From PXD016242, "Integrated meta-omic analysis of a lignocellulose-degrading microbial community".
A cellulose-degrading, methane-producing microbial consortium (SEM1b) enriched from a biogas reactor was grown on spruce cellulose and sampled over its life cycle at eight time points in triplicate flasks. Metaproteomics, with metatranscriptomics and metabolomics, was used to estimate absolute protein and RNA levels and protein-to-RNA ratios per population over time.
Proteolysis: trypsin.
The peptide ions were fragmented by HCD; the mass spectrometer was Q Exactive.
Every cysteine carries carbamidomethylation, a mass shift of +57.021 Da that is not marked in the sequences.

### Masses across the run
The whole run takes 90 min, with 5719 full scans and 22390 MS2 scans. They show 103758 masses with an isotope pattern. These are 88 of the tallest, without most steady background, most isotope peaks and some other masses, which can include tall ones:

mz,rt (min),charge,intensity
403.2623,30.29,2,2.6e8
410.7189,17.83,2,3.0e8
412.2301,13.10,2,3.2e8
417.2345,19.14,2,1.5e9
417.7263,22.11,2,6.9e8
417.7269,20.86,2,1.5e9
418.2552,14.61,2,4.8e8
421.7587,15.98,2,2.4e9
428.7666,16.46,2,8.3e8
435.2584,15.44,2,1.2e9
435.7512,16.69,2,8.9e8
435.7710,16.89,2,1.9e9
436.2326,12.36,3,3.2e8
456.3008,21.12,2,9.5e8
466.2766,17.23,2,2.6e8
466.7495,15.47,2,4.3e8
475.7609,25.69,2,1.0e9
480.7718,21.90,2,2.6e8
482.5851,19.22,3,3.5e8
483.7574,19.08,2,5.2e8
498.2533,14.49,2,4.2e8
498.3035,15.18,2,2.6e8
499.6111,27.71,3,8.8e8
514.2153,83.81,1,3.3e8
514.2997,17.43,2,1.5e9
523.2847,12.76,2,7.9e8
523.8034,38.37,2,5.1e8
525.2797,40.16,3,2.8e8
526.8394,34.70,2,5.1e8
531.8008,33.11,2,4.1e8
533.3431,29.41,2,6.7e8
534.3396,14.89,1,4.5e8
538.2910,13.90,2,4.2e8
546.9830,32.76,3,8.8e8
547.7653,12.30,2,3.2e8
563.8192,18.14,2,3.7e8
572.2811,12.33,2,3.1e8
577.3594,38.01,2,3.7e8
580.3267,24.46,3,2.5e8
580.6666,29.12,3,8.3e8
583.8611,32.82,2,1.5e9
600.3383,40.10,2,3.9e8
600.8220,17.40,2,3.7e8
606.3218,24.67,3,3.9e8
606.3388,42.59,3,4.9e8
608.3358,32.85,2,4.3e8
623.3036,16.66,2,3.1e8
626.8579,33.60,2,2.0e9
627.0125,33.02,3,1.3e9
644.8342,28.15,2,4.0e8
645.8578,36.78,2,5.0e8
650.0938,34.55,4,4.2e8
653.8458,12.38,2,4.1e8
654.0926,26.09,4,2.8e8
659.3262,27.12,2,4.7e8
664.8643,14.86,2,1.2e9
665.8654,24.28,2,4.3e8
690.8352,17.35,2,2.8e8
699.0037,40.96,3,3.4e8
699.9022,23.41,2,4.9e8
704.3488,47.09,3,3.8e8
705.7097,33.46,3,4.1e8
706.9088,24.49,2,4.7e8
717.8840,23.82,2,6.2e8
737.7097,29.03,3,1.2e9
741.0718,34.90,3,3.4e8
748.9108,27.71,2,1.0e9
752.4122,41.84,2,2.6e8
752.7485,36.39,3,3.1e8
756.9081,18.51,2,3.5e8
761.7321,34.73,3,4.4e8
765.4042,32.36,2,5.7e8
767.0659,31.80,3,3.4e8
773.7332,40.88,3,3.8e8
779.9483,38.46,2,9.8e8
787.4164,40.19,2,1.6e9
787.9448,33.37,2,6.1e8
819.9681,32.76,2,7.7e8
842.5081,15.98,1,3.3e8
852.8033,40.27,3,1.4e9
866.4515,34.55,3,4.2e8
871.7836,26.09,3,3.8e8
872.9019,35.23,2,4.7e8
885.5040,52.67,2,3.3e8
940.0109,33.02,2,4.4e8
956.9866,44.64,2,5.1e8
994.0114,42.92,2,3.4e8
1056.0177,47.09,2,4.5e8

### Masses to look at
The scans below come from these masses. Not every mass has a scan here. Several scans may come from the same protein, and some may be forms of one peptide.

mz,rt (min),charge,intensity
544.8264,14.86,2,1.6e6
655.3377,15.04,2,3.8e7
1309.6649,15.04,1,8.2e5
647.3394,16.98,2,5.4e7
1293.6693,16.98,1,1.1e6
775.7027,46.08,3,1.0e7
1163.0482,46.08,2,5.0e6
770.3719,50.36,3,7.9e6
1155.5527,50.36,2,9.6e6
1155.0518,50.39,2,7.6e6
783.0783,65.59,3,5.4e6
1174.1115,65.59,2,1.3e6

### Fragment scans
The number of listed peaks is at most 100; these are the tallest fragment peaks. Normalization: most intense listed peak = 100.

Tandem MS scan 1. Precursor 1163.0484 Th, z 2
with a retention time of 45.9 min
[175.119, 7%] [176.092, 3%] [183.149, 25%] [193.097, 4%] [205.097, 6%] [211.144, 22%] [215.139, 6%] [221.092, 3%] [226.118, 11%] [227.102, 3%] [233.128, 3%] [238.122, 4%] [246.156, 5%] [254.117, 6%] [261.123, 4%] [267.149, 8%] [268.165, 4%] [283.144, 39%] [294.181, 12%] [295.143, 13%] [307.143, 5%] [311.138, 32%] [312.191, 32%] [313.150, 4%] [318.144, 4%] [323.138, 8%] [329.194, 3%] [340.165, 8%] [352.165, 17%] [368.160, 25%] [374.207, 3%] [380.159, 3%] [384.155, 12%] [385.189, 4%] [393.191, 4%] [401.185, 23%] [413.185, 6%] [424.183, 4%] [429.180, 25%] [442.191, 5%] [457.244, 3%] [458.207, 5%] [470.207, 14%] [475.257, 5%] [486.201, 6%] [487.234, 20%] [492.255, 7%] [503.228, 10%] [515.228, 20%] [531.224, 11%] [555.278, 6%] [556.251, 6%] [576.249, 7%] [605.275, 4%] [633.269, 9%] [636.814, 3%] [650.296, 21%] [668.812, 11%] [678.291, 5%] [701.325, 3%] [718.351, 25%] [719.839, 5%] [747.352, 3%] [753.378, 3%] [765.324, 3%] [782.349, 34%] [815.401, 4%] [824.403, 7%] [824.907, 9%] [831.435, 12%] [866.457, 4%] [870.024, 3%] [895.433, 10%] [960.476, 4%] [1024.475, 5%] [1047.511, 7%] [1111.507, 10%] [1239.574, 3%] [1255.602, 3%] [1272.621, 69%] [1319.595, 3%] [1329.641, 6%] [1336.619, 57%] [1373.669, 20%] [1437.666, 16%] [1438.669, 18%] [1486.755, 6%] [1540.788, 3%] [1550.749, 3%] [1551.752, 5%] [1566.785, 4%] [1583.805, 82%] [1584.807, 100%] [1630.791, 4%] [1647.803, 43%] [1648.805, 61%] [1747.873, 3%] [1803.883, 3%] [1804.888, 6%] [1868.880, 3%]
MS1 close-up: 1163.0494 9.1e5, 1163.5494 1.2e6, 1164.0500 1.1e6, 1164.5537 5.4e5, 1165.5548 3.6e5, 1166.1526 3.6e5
Leading candidate: YFFGYPITPQSELPEYM(ox)AR 0.99
From: 2-oxoglutarate ferredoxin oxidoreductase subunit alpha (SAMN05660923_01080, A0A1H2VD18, Tepidimicrobium xylanilyticum)
Peak assignments:
y1	175.119
y2	246.156
a2	283.144
internal PIT-H2O	294.181
b2	311.138
internal PIT	312.191
internal PQS	313.150
internal GYP	318.144
y3-CH4SO	329.194
internal FFG	352.165
internal FGY	368.160
internal YPI	374.207
y3	393.191
internal PQSE	442.191
b3	458.207
internal YPIT	475.257
a4	487.234
y4-CH4SO	492.255
b4	515.228
internal PQSEL	555.278
y4	556.251
y11-CH4SO++	636.814
a5	650.296
y11++	668.812
b5	678.291
y6-CH4SO	718.351
y6-NH3	765.324
y6	782.349
y14-H2O++	815.401
y14++	824.403
y14++ 13C	824.907
y7-CH4SO	831.435
y7	895.433
y8-CH4SO	960.476
y8	1024.475
y9-CH4SO	1047.511
y9	1111.507
y10	1239.574
y11-CH4SO	1272.621
y11-NH3	1319.595
y11	1336.619
y12-CH4SO	1373.669
y12	1437.666
y12 13C	1438.669
y13-CH4SO	1486.755
y13	1550.749
y13 13C	1551.752
y14-CH4SO	1583.805
y14-CH4SO 13C	1584.807
y14	1647.803
y14 13C	1648.805
y16-CH4SO	1803.883

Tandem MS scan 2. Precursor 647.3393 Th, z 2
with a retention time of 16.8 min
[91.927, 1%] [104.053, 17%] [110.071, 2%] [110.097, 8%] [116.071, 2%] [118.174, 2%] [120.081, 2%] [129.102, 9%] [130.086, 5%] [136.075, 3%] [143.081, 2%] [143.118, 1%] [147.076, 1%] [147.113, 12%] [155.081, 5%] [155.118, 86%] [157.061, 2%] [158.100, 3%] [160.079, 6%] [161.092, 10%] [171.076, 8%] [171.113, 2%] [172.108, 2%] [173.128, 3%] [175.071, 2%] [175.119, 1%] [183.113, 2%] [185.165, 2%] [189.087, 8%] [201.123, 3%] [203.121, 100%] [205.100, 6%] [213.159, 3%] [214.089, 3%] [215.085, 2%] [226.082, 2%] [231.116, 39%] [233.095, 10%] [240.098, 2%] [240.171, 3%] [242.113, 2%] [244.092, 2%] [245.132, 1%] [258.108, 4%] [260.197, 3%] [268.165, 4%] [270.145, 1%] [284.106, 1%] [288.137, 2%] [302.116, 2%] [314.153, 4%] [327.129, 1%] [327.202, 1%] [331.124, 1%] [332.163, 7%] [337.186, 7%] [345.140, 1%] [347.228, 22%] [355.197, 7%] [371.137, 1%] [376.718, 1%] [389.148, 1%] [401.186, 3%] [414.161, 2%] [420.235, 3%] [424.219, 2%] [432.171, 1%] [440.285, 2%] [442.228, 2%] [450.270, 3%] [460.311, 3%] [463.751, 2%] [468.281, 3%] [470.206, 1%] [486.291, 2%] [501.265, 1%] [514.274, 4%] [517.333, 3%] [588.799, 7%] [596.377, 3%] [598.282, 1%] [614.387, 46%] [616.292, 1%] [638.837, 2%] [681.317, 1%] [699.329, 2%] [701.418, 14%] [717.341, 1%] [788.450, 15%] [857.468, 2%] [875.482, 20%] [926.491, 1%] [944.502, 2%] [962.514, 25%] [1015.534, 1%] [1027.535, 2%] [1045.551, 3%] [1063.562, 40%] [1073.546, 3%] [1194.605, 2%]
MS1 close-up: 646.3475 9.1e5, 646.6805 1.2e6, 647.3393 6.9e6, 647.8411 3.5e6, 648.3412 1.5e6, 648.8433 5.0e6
Leading candidate: VMTSSSSPGISLK 0.99
From: 2-oxoglutarate ferredoxin oxidoreductase subunit alpha (SAMN05660923_01080, A0A1H2VD18, Tepidimicrobium xylanilyticum)
Peak assignments:
immonium M	104.053
y1-H2O	129.102
y1-NH3	130.086
internal GI-CO	143.118
internal SS-CO	147.076
y1	147.113
internal PG	155.081
internal SS-H2O	157.061
internal TS-CO	161.092
internal TS-H2O	171.076
internal GI	171.113
internal IS-CO	173.128
internal SS	175.071
internal IS-H2O	183.113
internal TS	189.087
internal IS	201.123
a2	203.121
internal MT-CO	205.100
internal MT-H2O	215.085
b2	231.116
internal MT	233.095
internal SPG	242.113
y2	260.197
internal PGI	268.165
b3-H2O	314.153
b3	332.163
y3	347.228
internal SPGI	355.197
b4-H2O	401.186
y4	460.311
internal PGISL	468.281
y5	517.333
y12-H2O++	588.799
y6-H2O	596.377
y6	614.387
y7	701.418
y8	788.450
y9-H2O	857.468
y9	875.482
y10-H2O	944.502
y10	962.514
y11-H2O	1045.551
y11	1063.562
y12	1194.605

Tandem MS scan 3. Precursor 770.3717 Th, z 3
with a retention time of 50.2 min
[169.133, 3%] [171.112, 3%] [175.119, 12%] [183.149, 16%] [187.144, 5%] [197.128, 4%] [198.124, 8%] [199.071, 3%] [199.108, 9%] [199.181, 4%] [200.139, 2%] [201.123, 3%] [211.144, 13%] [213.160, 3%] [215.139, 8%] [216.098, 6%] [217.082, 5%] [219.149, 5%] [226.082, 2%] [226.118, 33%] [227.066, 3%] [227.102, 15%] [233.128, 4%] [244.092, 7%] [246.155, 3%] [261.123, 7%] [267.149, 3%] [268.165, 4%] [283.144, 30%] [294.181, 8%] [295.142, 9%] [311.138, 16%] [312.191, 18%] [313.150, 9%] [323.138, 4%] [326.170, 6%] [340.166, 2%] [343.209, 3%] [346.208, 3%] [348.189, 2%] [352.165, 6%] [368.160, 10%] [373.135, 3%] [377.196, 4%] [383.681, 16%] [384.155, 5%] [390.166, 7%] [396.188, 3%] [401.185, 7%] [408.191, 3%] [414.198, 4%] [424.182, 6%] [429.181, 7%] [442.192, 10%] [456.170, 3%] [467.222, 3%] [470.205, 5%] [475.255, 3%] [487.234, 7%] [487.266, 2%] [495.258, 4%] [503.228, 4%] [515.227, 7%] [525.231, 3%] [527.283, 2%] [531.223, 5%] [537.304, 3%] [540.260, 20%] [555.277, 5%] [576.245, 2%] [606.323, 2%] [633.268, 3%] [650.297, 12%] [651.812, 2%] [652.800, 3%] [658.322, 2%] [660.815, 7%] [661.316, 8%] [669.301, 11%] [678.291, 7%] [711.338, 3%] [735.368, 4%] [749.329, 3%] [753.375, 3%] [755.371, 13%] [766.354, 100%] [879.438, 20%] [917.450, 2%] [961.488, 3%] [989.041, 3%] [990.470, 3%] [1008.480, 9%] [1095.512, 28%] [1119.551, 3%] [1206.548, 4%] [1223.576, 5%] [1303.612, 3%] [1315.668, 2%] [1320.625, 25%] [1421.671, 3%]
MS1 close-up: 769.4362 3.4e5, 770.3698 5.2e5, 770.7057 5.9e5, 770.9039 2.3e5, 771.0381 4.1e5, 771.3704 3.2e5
Relative to scan 1, the neutral mass is about 15.99 Da lighter. Shared peaks include scan 1's b2, b4, b5, y1 and y2. Moved by the same mass: scan 1's y3 to 377.196, y4 to 540.260, y6 to 766.354, y7 to 879.438, y8 to 1008.480.
Leading candidate: YFFGYPITPQSELPEYMAR 0.99
From: 2-oxoglutarate ferredoxin oxidoreductase subunit alpha (SAMN05660923_01080, A0A1H2VD18, Tepidimicrobium xylanilyticum)
Peak assignments:
internal TP-CO	171.112
y1	175.119
internal PI-CO	183.149
internal IT-CO	187.144
internal IT-H2O	197.128
internal PQ-CO	198.124
internal SE-H2O	199.071
internal TP	199.108
internal PI	211.144
internal IT	215.139
internal QS	216.098
internal SE	217.082
internal PQ	226.118
internal PE	227.102
internal YP-CO	233.128
y2	246.155
internal YP	261.123
internal FF-CO	267.149
a2	283.144
internal PIT-H2O	294.181
internal FF	295.142
b2	311.138
internal PIT	312.191
internal PQS	313.150
internal FFG	352.165
internal FGY	368.160
y3	377.196
y6++	383.681
internal PEY	390.166
internal TPQS	414.198
internal PQSE	442.192
internal YPIT	475.255
a4	487.234
b4	515.227
internal PITPQ	537.304
y4	540.260
internal PQSEL	555.277
a5	650.297
y11-H2O++	651.812
y11++	660.815
y11++ 13C	661.316
y5	669.301
b5	678.291
y12++	711.338
y6-NH3	749.329
y6	766.354
y7	879.438
y16-H2O++	917.450
y8-H2O	990.470
y8	1008.480
y9	1095.512
y10-NH3	1206.548
y10	1223.576
y11	1320.625
y12	1421.671

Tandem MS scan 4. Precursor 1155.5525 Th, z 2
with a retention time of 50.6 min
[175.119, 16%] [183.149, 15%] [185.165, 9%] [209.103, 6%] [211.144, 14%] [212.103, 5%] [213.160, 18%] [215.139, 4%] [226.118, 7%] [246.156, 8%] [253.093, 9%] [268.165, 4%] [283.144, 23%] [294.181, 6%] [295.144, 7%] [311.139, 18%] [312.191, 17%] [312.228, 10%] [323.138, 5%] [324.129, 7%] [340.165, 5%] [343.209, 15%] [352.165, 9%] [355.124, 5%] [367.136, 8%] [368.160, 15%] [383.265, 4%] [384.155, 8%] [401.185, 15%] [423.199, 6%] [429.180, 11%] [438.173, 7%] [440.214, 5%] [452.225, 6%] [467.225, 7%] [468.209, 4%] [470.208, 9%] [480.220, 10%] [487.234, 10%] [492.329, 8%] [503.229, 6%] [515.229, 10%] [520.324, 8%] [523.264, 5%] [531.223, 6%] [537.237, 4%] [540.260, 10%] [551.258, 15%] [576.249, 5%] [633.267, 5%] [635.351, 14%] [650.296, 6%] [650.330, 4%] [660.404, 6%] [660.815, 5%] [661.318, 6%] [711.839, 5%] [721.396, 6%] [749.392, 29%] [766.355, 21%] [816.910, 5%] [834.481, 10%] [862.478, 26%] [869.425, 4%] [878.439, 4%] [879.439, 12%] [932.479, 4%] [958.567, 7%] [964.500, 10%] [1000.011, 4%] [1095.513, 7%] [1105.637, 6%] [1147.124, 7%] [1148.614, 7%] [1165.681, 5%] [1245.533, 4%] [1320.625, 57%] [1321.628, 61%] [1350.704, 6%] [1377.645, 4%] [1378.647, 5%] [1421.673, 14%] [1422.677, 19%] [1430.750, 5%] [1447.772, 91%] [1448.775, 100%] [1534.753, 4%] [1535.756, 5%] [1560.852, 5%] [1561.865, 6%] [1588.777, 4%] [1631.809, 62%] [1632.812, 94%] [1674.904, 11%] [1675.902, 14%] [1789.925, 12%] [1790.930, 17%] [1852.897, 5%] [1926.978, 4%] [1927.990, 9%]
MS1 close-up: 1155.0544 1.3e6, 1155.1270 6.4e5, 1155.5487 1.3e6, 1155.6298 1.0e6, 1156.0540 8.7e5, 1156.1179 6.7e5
Leading candidate: YFFGYPITPQSELPEYMAR at M+1 0.98
From: 2-oxoglutarate ferredoxin oxidoreductase subunit alpha (SAMN05660923_01080, A0A1H2VD18, Tepidimicrobium xylanilyticum)
Peak assignments:
y1	175.119
y2	246.156
a2	283.144
internal PIT-H2O	294.181
b2	311.139
internal PIT	312.191
internal FFG	352.165
internal FGY	368.160
a4	487.234
b4	515.229
y4	540.260
y11++	660.815
y11++ 13C	661.318
y6	766.355
y7	879.439
y9	1095.513
y11	1320.625
y11 13C	1321.628
y12	1421.673
y12 13C	1422.677
y13	1534.753
y13 13C	1535.756
y14	1631.809
y14 13C	1632.812

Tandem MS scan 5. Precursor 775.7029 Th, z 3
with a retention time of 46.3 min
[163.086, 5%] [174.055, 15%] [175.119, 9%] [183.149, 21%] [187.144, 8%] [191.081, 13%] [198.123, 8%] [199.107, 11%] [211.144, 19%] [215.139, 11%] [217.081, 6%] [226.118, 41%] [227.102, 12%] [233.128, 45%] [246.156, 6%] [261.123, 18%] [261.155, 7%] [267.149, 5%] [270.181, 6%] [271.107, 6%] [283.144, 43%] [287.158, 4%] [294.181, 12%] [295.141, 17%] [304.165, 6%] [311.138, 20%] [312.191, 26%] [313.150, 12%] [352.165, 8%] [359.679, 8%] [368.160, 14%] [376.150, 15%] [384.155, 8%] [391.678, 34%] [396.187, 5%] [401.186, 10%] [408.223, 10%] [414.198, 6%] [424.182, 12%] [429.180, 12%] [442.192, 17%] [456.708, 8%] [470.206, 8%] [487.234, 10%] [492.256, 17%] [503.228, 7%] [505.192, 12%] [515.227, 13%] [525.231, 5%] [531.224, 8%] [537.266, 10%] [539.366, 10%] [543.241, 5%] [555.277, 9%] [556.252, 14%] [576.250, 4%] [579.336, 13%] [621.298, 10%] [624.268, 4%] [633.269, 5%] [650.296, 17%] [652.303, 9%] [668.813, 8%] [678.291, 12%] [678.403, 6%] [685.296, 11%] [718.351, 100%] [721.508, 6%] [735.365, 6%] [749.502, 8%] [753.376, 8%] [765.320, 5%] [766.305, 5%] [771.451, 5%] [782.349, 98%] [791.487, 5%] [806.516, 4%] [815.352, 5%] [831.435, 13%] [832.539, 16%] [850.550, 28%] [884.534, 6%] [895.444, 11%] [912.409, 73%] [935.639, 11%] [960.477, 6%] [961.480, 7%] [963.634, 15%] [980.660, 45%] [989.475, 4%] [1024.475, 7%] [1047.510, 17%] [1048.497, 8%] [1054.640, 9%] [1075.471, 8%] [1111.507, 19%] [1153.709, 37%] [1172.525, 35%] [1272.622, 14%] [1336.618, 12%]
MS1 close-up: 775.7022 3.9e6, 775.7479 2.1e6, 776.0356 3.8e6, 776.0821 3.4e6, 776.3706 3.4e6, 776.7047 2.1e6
The same neutral mass as scan 1, in a different charge state and at about the same time. Shared peaks include scan 1's y1, y2, y4, y6, y8, y9, y11 and y11++.
Leading candidate: YFFGYPITPQSELPEYM(ox)AR 0.99
From: 2-oxoglutarate ferredoxin oxidoreductase subunit alpha (SAMN05660923_01080, A0A1H2VD18, Tepidimicrobium xylanilyticum)
Peak assignments:
y1	175.119
y2	246.156
a2	283.144
internal PIT-H2O	294.181
internal PQS-H2O	295.141
b2	311.138
internal PIT	312.191
internal PQS	313.150
internal FFG	352.165
y6-CH4SO++	359.679
internal FGY	368.160
y6++	391.678
internal TPQS	414.198
internal PQSE	442.192
a4	487.234
y4-CH4SO	492.256
b4	515.227
internal PQSEL	555.277
y4	556.252
y5-CH4SO	621.298
a5	650.296
y11++	668.813
b5	678.291
y5	685.296
y6-CH4SO	718.351
y6-NH3	765.320
y6	782.349
y7-CH4SO	831.435
y8-CH4SO	960.477
a8	961.480
b8	989.475
y8	1024.475
y9-CH4SO	1047.510
y9	1111.507
y11-CH4SO	1272.622
y11	1336.618

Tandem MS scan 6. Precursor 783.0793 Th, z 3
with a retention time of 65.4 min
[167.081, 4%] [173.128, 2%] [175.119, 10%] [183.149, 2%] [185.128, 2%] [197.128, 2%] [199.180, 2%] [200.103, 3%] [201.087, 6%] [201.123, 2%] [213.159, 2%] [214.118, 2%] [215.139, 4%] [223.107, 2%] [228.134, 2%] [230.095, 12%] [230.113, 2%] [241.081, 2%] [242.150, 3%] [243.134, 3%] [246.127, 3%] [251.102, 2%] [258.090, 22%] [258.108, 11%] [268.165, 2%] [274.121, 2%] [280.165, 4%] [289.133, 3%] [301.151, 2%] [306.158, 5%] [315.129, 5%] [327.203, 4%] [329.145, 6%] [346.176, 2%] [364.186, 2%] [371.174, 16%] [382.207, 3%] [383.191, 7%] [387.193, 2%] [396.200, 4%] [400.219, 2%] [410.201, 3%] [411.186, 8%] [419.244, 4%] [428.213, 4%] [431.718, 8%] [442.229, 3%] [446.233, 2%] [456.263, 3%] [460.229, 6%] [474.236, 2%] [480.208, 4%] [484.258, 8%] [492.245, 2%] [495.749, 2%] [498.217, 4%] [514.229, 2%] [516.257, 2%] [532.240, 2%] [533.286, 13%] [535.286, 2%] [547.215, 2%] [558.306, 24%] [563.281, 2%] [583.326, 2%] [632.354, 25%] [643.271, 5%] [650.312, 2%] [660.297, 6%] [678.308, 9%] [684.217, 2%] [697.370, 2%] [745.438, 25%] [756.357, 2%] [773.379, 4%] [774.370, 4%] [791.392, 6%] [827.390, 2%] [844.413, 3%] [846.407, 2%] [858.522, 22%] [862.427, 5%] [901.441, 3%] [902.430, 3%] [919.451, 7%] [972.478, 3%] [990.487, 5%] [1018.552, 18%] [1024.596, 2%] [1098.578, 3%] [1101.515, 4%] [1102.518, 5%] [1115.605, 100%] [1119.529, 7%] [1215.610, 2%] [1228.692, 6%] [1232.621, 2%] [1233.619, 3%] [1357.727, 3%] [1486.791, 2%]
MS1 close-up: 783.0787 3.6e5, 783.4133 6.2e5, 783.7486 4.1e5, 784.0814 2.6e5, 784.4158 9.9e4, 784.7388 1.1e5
Leading candidate: QEGISYIAGAELPCLIVNIMR 0.99
From: 2-oxoglutarate ferredoxin oxidoreductase subunit alpha (SAMN05660923_01080, A0A1H2VD18, Tepidimicrobium xylanilyticum)
Peak assignments:
internal IS-CO	173.128
y1	175.119
internal IA	185.128
internal AGA	200.103
internal AE	201.087
internal IS	201.123
internal IV	213.159
internal VN	214.118
internal EL-CO	215.139
internal SY-CO	223.107
internal NI	228.134
internal PC-CO	230.095
a2	230.113
b2-NH3	241.081
internal IAG	242.150
internal EL	243.134
internal CL-CO	246.127
internal SY	251.102
internal PC	258.090
b2	258.108
internal CL	274.121
y2-NH3	289.133
y2	306.158
b3	315.129
internal IVN	327.203
internal AGAE	329.145
internal ISY-H2O	346.176
internal ISY	364.186
internal LPC	371.174
a4	400.219
b4-H2O	410.201
b4-NH3	411.186
y3	419.244
b4	428.213
internal LPCL	484.258
b5-NH3	498.217
y4-NH3	516.257
y4	533.286
y9++	558.306
internal PCLIV	583.326
y5	632.354
a6	650.312
b6-H2O	660.297
b6	678.308
y19+++	697.370
y6	745.438
b7-H2O	773.379
b7-NH3	774.370
b7	791.392
b8-H2O	844.413
y7	858.522
b8	862.427
b9-H2O	901.441
b9-NH3	902.430
b9	919.451
b10-H2O	972.478
b10	990.487
y8	1018.552
y9-NH3	1098.578
b11-H2O	1101.515
b11-H2O 13C	1102.518
y9	1115.605
b11	1119.529
y10	1228.692
b12	1232.621
b12 13C	1233.619
y11	1357.727

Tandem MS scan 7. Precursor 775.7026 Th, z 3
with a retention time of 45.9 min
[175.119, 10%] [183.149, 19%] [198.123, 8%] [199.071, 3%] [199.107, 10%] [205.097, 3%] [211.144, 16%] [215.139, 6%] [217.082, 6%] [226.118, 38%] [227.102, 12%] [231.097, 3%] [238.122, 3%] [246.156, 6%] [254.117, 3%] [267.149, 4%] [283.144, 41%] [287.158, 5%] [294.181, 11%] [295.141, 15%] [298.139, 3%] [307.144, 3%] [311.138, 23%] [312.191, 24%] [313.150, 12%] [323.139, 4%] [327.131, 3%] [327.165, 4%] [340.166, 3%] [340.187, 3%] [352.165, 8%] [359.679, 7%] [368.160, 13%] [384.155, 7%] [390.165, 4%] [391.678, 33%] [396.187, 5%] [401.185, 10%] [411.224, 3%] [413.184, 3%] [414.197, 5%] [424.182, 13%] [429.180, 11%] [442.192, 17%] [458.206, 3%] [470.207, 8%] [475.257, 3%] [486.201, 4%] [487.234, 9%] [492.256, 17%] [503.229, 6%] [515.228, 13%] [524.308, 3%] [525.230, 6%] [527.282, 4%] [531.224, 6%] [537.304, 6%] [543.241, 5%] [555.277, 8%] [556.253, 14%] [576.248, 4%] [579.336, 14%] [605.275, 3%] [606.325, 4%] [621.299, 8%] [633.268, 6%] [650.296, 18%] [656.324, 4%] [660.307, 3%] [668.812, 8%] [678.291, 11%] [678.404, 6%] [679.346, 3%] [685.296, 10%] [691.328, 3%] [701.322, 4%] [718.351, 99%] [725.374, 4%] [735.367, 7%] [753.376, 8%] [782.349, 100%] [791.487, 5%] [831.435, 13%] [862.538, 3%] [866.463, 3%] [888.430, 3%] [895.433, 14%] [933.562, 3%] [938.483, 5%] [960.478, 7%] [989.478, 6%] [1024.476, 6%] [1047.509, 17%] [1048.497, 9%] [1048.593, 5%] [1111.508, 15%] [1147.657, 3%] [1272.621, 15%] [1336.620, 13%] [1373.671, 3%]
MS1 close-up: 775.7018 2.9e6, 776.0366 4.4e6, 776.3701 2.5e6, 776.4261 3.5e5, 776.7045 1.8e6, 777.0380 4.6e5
Same precursor as scan 5 and at about the same time. Shared peaks include scan 5's y4, y5, y6, y6++, y8, y9, y11 and y11++.
Leading candidate: YFFGYPITPQSELPEYM(ox)AR 0.99
From: 2-oxoglutarate ferredoxin oxidoreductase subunit alpha (SAMN05660923_01080, A0A1H2VD18, Tepidimicrobium xylanilyticum)
Peak assignments:
y1	175.119
y2	246.156
a2	283.144
internal PIT-H2O	294.181
internal PQS-H2O	295.141
b2	311.138
internal PIT	312.191
internal PQS	313.150
internal TPQ	327.165
internal ELP	340.187
internal FFG	352.165
y6-CH4SO++	359.679
internal FGY	368.160
internal PEY	390.165
y6++	391.678
internal TPQS	414.197
internal PQSE	442.192
b3	458.206
internal YPIT	475.257
a4	487.234
y4-CH4SO	492.256
b4	515.228
internal PITPQ	537.304
internal PQSEL	555.277
y4	556.253
y5-CH4SO	621.299
a5	650.296
y11++	668.812
b5	678.291
y5	685.296
y6-CH4SO	718.351
y6	782.349
y7-CH4SO	831.435
b7	888.430
y7	895.433
y8-CH4SO	960.478
b8	989.478
y8	1024.476
y9-CH4SO	1047.509
y9	1111.508
y11-CH4SO	1272.621
y11	1336.620
y12-CH4SO	1373.671

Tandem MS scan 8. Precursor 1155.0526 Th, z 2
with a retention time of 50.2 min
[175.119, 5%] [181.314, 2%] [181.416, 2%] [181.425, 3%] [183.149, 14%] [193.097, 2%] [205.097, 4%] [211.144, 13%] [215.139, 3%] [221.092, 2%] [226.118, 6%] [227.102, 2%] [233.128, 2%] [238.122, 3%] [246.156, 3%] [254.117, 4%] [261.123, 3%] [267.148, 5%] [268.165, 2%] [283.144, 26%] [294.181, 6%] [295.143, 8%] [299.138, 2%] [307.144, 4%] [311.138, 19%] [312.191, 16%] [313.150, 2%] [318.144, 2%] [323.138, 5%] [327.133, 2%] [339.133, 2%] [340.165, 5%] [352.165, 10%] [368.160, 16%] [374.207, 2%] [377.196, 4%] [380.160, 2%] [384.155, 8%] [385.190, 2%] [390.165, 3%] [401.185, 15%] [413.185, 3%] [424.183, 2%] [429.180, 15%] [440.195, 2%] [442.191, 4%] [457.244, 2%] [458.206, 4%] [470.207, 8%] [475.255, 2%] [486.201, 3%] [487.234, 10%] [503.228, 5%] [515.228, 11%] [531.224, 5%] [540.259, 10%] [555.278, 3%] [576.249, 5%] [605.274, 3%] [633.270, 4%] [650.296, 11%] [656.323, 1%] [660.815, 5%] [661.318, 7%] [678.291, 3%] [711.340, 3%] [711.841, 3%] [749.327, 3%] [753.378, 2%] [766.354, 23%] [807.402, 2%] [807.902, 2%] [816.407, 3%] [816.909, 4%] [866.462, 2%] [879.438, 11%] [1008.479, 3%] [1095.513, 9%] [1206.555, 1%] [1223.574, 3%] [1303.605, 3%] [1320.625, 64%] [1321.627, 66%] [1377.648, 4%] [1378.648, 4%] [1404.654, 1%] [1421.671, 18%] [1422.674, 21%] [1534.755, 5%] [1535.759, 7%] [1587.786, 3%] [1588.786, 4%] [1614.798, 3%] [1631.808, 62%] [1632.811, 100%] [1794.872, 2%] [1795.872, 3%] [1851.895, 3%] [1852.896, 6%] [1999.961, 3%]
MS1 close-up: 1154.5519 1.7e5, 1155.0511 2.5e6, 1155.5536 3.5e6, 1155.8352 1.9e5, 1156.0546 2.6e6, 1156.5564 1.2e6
The same neutral mass as scan 3, in a different charge state and at about the same time. Recurring here: scan 3's y7, y8, y9, y10, y11, y11++, y12 and y12++.
Leading candidate: YFFGYPITPQSELPEYMAR 0.99
From: 2-oxoglutarate ferredoxin oxidoreductase subunit alpha (SAMN05660923_01080, A0A1H2VD18, Tepidimicrobium xylanilyticum)
Peak assignments:
y1	175.119
y2	246.156
a2	283.144
internal PIT-H2O	294.181
b2	311.138
internal PIT	312.191
internal PQS	313.150
internal GYP	318.144
internal FFG	352.165
internal FGY	368.160
internal YPI	374.207
y3	377.196
internal PEY	390.165
b3-H2O	440.195
internal PQSE	442.191
b3	458.206
internal YPIT	475.255
a4	487.234
b4	515.228
y4	540.259
internal PQSEL	555.278
a5	650.296
y11++	660.815
y11++ 13C	661.318
b5	678.291
y12++	711.340
y12++ 13C	711.841
y6-NH3	749.327
y6	766.354
y14-H2O++	807.402
y14-H2O++ 13C	807.902
y14++	816.407
y14++ 13C	816.909
y7	879.438
y8	1008.479
y9	1095.513
y10-NH3	1206.555
y10	1223.574
y11-NH3	1303.605
y11	1320.625
y11 13C	1321.627
y12-NH3	1404.654
y12	1421.671
y12 13C	1422.674
y13	1534.755
y13 13C	1535.759
y14	1631.808
y14 13C	1632.811
y15	1794.872
y15 13C	1795.872
y16	1851.895
y16 13C	1852.896

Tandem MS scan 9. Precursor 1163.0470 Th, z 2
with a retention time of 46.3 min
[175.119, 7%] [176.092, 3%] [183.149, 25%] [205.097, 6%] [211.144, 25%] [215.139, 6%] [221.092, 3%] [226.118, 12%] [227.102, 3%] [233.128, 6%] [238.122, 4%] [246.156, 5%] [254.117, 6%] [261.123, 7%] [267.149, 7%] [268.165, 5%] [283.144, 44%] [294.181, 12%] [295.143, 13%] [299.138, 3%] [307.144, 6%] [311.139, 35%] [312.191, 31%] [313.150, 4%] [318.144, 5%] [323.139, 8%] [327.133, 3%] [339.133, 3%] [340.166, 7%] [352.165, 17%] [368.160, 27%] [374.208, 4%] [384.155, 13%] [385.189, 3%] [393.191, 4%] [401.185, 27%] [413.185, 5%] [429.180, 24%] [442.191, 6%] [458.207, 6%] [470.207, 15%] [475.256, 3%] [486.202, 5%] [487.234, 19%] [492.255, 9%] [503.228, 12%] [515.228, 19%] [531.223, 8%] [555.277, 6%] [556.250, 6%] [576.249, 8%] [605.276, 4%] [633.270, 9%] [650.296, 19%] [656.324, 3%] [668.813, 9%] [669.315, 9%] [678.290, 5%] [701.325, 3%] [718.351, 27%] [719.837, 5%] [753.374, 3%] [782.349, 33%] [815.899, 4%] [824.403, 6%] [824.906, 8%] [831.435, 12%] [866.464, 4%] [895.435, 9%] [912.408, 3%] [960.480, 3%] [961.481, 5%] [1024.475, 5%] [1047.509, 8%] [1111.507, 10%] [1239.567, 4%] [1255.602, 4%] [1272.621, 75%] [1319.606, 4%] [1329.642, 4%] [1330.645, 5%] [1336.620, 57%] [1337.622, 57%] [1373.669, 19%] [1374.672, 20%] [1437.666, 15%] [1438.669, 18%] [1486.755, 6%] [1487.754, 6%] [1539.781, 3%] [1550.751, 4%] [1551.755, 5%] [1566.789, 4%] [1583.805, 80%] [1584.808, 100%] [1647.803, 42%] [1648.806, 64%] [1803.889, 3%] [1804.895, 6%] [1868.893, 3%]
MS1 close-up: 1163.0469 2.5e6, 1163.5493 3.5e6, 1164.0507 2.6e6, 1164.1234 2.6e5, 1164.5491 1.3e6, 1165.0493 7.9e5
The same precursor as scan 1 and at about the same time. Shared peaks include that scan's y9, y10, y11, y11++, y12, y13, y14 and y14++.
Leading candidate: YFFGYPITPQSELPEYM(ox)AR 0.99
From: 2-oxoglutarate ferredoxin oxidoreductase subunit alpha (SAMN05660923_01080, A0A1H2VD18, Tepidimicrobium xylanilyticum)
Peak assignments:
y1	175.119
y2	246.156
a2	283.144
internal PIT-H2O	294.181
b2	311.139
internal PIT	312.191
internal PQS	313.150
internal GYP	318.144
internal FFG	352.165
internal FGY	368.160
internal YPI	374.208
y3	393.191
internal PQSE	442.191
b3	458.207
internal YPIT	475.256
a4	487.234
y4-CH4SO	492.255
b4	515.228
internal PQSEL	555.277
y4	556.250
a5	650.296
y11++	668.813
y11++ 13C	669.315
b5	678.290
y6-CH4SO	718.351
y6	782.349
y14-NH3++	815.899
y14++	824.403
y14++ 13C	824.906
y7-CH4SO	831.435
y7	895.435
y8-CH4SO	960.480
y8	1024.475
y9-CH4SO	1047.509
y9	1111.507
y10	1239.567
y11-CH4SO	1272.621
y11	1336.620
y11 13C	1337.622
y12-CH4SO	1373.669
y12-CH4SO 13C	1374.672
y12	1437.666
y12 13C	1438.669
y13-CH4SO	1486.755
y13-CH4SO 13C	1487.754
y13	1550.751
y13 13C	1551.755
y14-CH4SO	1583.805
y14-CH4SO 13C	1584.808
y14	1647.803
y14 13C	1648.806
y16-CH4SO	1803.889
y16-CH4SO 13C	1804.895

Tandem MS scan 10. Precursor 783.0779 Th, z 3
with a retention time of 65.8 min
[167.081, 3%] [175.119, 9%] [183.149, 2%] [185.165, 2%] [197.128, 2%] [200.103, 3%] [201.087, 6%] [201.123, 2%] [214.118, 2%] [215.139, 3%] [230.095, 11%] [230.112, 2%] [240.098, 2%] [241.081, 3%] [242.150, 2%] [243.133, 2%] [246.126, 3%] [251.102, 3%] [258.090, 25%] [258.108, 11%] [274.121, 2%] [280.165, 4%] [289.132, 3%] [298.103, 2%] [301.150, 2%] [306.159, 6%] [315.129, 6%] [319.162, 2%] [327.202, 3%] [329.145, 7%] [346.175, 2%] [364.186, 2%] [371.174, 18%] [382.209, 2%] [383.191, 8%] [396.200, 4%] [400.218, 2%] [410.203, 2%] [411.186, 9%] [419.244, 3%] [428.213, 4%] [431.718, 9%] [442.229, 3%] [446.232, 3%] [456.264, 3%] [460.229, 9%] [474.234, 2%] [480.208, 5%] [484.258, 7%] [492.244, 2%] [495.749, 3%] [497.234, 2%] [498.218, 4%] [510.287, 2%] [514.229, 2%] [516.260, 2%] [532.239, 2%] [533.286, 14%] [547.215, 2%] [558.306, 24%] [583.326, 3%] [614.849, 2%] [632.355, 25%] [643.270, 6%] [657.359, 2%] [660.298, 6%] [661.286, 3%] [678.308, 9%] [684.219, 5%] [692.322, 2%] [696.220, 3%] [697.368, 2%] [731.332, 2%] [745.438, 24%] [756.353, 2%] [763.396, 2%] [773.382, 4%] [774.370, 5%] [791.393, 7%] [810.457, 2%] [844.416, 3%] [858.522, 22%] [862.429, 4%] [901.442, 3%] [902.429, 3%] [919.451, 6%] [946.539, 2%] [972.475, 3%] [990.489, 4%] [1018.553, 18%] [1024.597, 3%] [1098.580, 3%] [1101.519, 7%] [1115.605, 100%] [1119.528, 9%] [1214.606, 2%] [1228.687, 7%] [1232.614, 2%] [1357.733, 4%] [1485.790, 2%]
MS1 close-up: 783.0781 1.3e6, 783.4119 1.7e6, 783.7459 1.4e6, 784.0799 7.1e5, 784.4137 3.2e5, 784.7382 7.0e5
The same precursor as scan 6 and at about the same time. Shared peaks include scan 6's y5, y6, y7, y8, y9, y9++, y10 and y11.
Leading candidate: QEGISYIAGAELPCLIVNIMR 0.99
From: 2-oxoglutarate ferredoxin oxidoreductase subunit alpha (SAMN05660923_01080, A0A1H2VD18, Tepidimicrobium xylanilyticum)
Peak assignments:
y1	175.119
internal AGA	200.103
internal AE	201.087
internal IS	201.123
internal VN	214.118
internal EL-CO	215.139
internal PC-CO	230.095
a2	230.112
b2-H2O	240.098
b2-NH3	241.081
internal IAG	242.150
internal EL	243.133
internal CL-CO	246.126
internal SY	251.102
internal PC	258.090
b2	258.108
internal CL	274.121
y2-NH3	289.132
b3-NH3	298.103
y2	306.159
b3	315.129
internal IVN	327.202
internal AGAE	329.145
internal ISY-H2O	346.175
internal ISY	364.186
internal LPC	371.174
a4	400.218
b4-H2O	410.203
b4-NH3	411.186
y3	419.244
b4	428.213
internal LPCL	484.258
b5-H2O	497.234
b5-NH3	498.218
y4-NH3	516.260
y4	533.286
y9++	558.306
internal PCLIV	583.326
y10++	614.849
y5	632.355
b6-H2O	660.298
b6-NH3	661.286
b6	678.308
internal PCLIVN	697.368
y6	745.438
a7	763.396
b7-H2O	773.382
b7-NH3	774.370
b7	791.393
b8-H2O	844.416
y7	858.522
b8	862.429
b9-H2O	901.442
b9-NH3	902.429
b9	919.451
b10-H2O	972.475
b10	990.489
y8	1018.553
y9-NH3	1098.580
b11-H2O	1101.519
y9	1115.605
b11	1119.528
b12-H2O	1214.606
y10	1228.687
b12	1232.614
y11	1357.733
y13	1485.790

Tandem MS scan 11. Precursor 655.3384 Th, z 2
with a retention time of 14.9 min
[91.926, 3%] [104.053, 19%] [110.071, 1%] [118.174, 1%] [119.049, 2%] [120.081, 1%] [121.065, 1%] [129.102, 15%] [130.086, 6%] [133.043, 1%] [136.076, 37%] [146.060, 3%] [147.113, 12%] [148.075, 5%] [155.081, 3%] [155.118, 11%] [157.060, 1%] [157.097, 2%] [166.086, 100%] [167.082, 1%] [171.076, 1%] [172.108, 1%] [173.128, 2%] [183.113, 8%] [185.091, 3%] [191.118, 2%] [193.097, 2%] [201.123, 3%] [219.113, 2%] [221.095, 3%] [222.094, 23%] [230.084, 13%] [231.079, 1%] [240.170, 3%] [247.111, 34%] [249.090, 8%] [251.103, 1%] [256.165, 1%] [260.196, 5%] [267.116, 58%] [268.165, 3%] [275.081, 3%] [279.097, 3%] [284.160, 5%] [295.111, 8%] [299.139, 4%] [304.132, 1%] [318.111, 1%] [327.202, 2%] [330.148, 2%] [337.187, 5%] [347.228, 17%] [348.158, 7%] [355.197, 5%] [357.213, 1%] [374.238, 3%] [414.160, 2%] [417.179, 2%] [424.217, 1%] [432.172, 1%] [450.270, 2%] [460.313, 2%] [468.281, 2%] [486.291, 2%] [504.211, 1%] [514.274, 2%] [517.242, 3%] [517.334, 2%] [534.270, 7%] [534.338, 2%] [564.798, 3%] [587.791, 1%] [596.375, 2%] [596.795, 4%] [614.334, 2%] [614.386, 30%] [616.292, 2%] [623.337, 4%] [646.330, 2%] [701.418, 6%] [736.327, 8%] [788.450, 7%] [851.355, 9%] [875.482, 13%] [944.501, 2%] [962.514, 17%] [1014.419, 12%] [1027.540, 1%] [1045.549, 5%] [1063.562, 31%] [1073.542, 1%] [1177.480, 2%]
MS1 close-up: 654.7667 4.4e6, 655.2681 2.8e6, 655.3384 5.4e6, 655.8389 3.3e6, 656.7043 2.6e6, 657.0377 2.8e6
Against scan 2, this peptide measures about 16.00 Da heavier. Recurring here: scan 2's y4, y5, y6, y7, y8, y9, y10 and y11. Shifted by that mass: scan 2's b2 to 247.111, b3 to 348.158.
Leading candidate: VM(ox)TSSSSPGISLK 0.99
From: 2-oxoglutarate ferredoxin oxidoreductase subunit alpha (SAMN05660923_01080, A0A1H2VD18, Tepidimicrobium xylanilyticum)
Peak assignments:
immonium M	104.053
y1-H2O	129.102
y1-NH3	130.086
y1	147.113
b2-CH4SO	183.113
a2	219.113
b2	247.111
y2	260.196
internal PGI	268.165
b3-CH4SO	284.160
b3-H2O	330.148
y3	347.228
b3	348.158
internal SPGI	355.197
b4-H2O	417.179
y4	460.313
internal PGISL	468.281
b5-H2O	504.211
y5	517.334
y6-H2O	596.375
y12-H2O++	596.795
y6	614.386
precursor-CH4SO++	623.337
precursor-H2O++	646.330
y7	701.418
y8	788.450
y9	875.482
y10-H2O	944.501
y10	962.514
y11-H2O	1045.549
y11	1063.562

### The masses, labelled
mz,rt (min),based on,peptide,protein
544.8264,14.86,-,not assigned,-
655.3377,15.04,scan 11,VM(ox)TSSSSPGISLK,2-oxoglutarate ferredoxin oxidoreductase subunit alpha (A0A1H2VD18)
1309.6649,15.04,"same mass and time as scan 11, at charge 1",VM(ox)TSSSSPGISLK,2-oxoglutarate ferredoxin oxidoreductase subunit alpha (A0A1H2VD18)
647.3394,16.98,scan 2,VMTSSSSPGISLK,2-oxoglutarate ferredoxin oxidoreductase subunit alpha (A0A1H2VD18)
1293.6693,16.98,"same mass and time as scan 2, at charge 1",VMTSSSSPGISLK,2-oxoglutarate ferredoxin oxidoreductase subunit alpha (A0A1H2VD18)
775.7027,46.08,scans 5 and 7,YFFGYPITPQSELPEYM(ox)AR,2-oxoglutarate ferredoxin oxidoreductase subunit alpha (A0A1H2VD18)
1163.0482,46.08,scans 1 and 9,YFFGYPITPQSELPEYM(ox)AR,2-oxoglutarate ferredoxin oxidoreductase subunit alpha (A0A1H2VD18)
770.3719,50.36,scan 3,YFFGYPITPQSELPEYMAR,2-oxoglutarate ferredoxin oxidoreductase subunit alpha (A0A1H2VD18)
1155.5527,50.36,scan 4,YFFGYPITPQSELPEYMAR at M+1,2-oxoglutarate ferredoxin oxidoreductase subunit alpha (A0A1H2VD18)
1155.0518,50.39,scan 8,YFFGYPITPQSELPEYMAR,2-oxoglutarate ferredoxin oxidoreductase subunit alpha (A0A1H2VD18)
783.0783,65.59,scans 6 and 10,QEGISYIAGAELPCLIVNIMR,2-oxoglutarate ferredoxin oxidoreductase subunit alpha (A0A1H2VD18)
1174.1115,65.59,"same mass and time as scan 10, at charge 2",QEGISYIAGAELPCLIVNIMR,2-oxoglutarate ferredoxin oxidoreductase subunit alpha (A0A1H2VD18)

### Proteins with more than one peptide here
- Scans 1, 2, 3, 4, 5, 6, 7, 8, 9, 10 and 11: 3 peptides of 2-oxoglutarate ferredoxin oxidoreductase subunit alpha (SAMN05660923_01080, A0A1H2VD18, Tepidimicrobium xylanilyticum). These scans cover residues 23-41 and 73-106 of its 353 residues.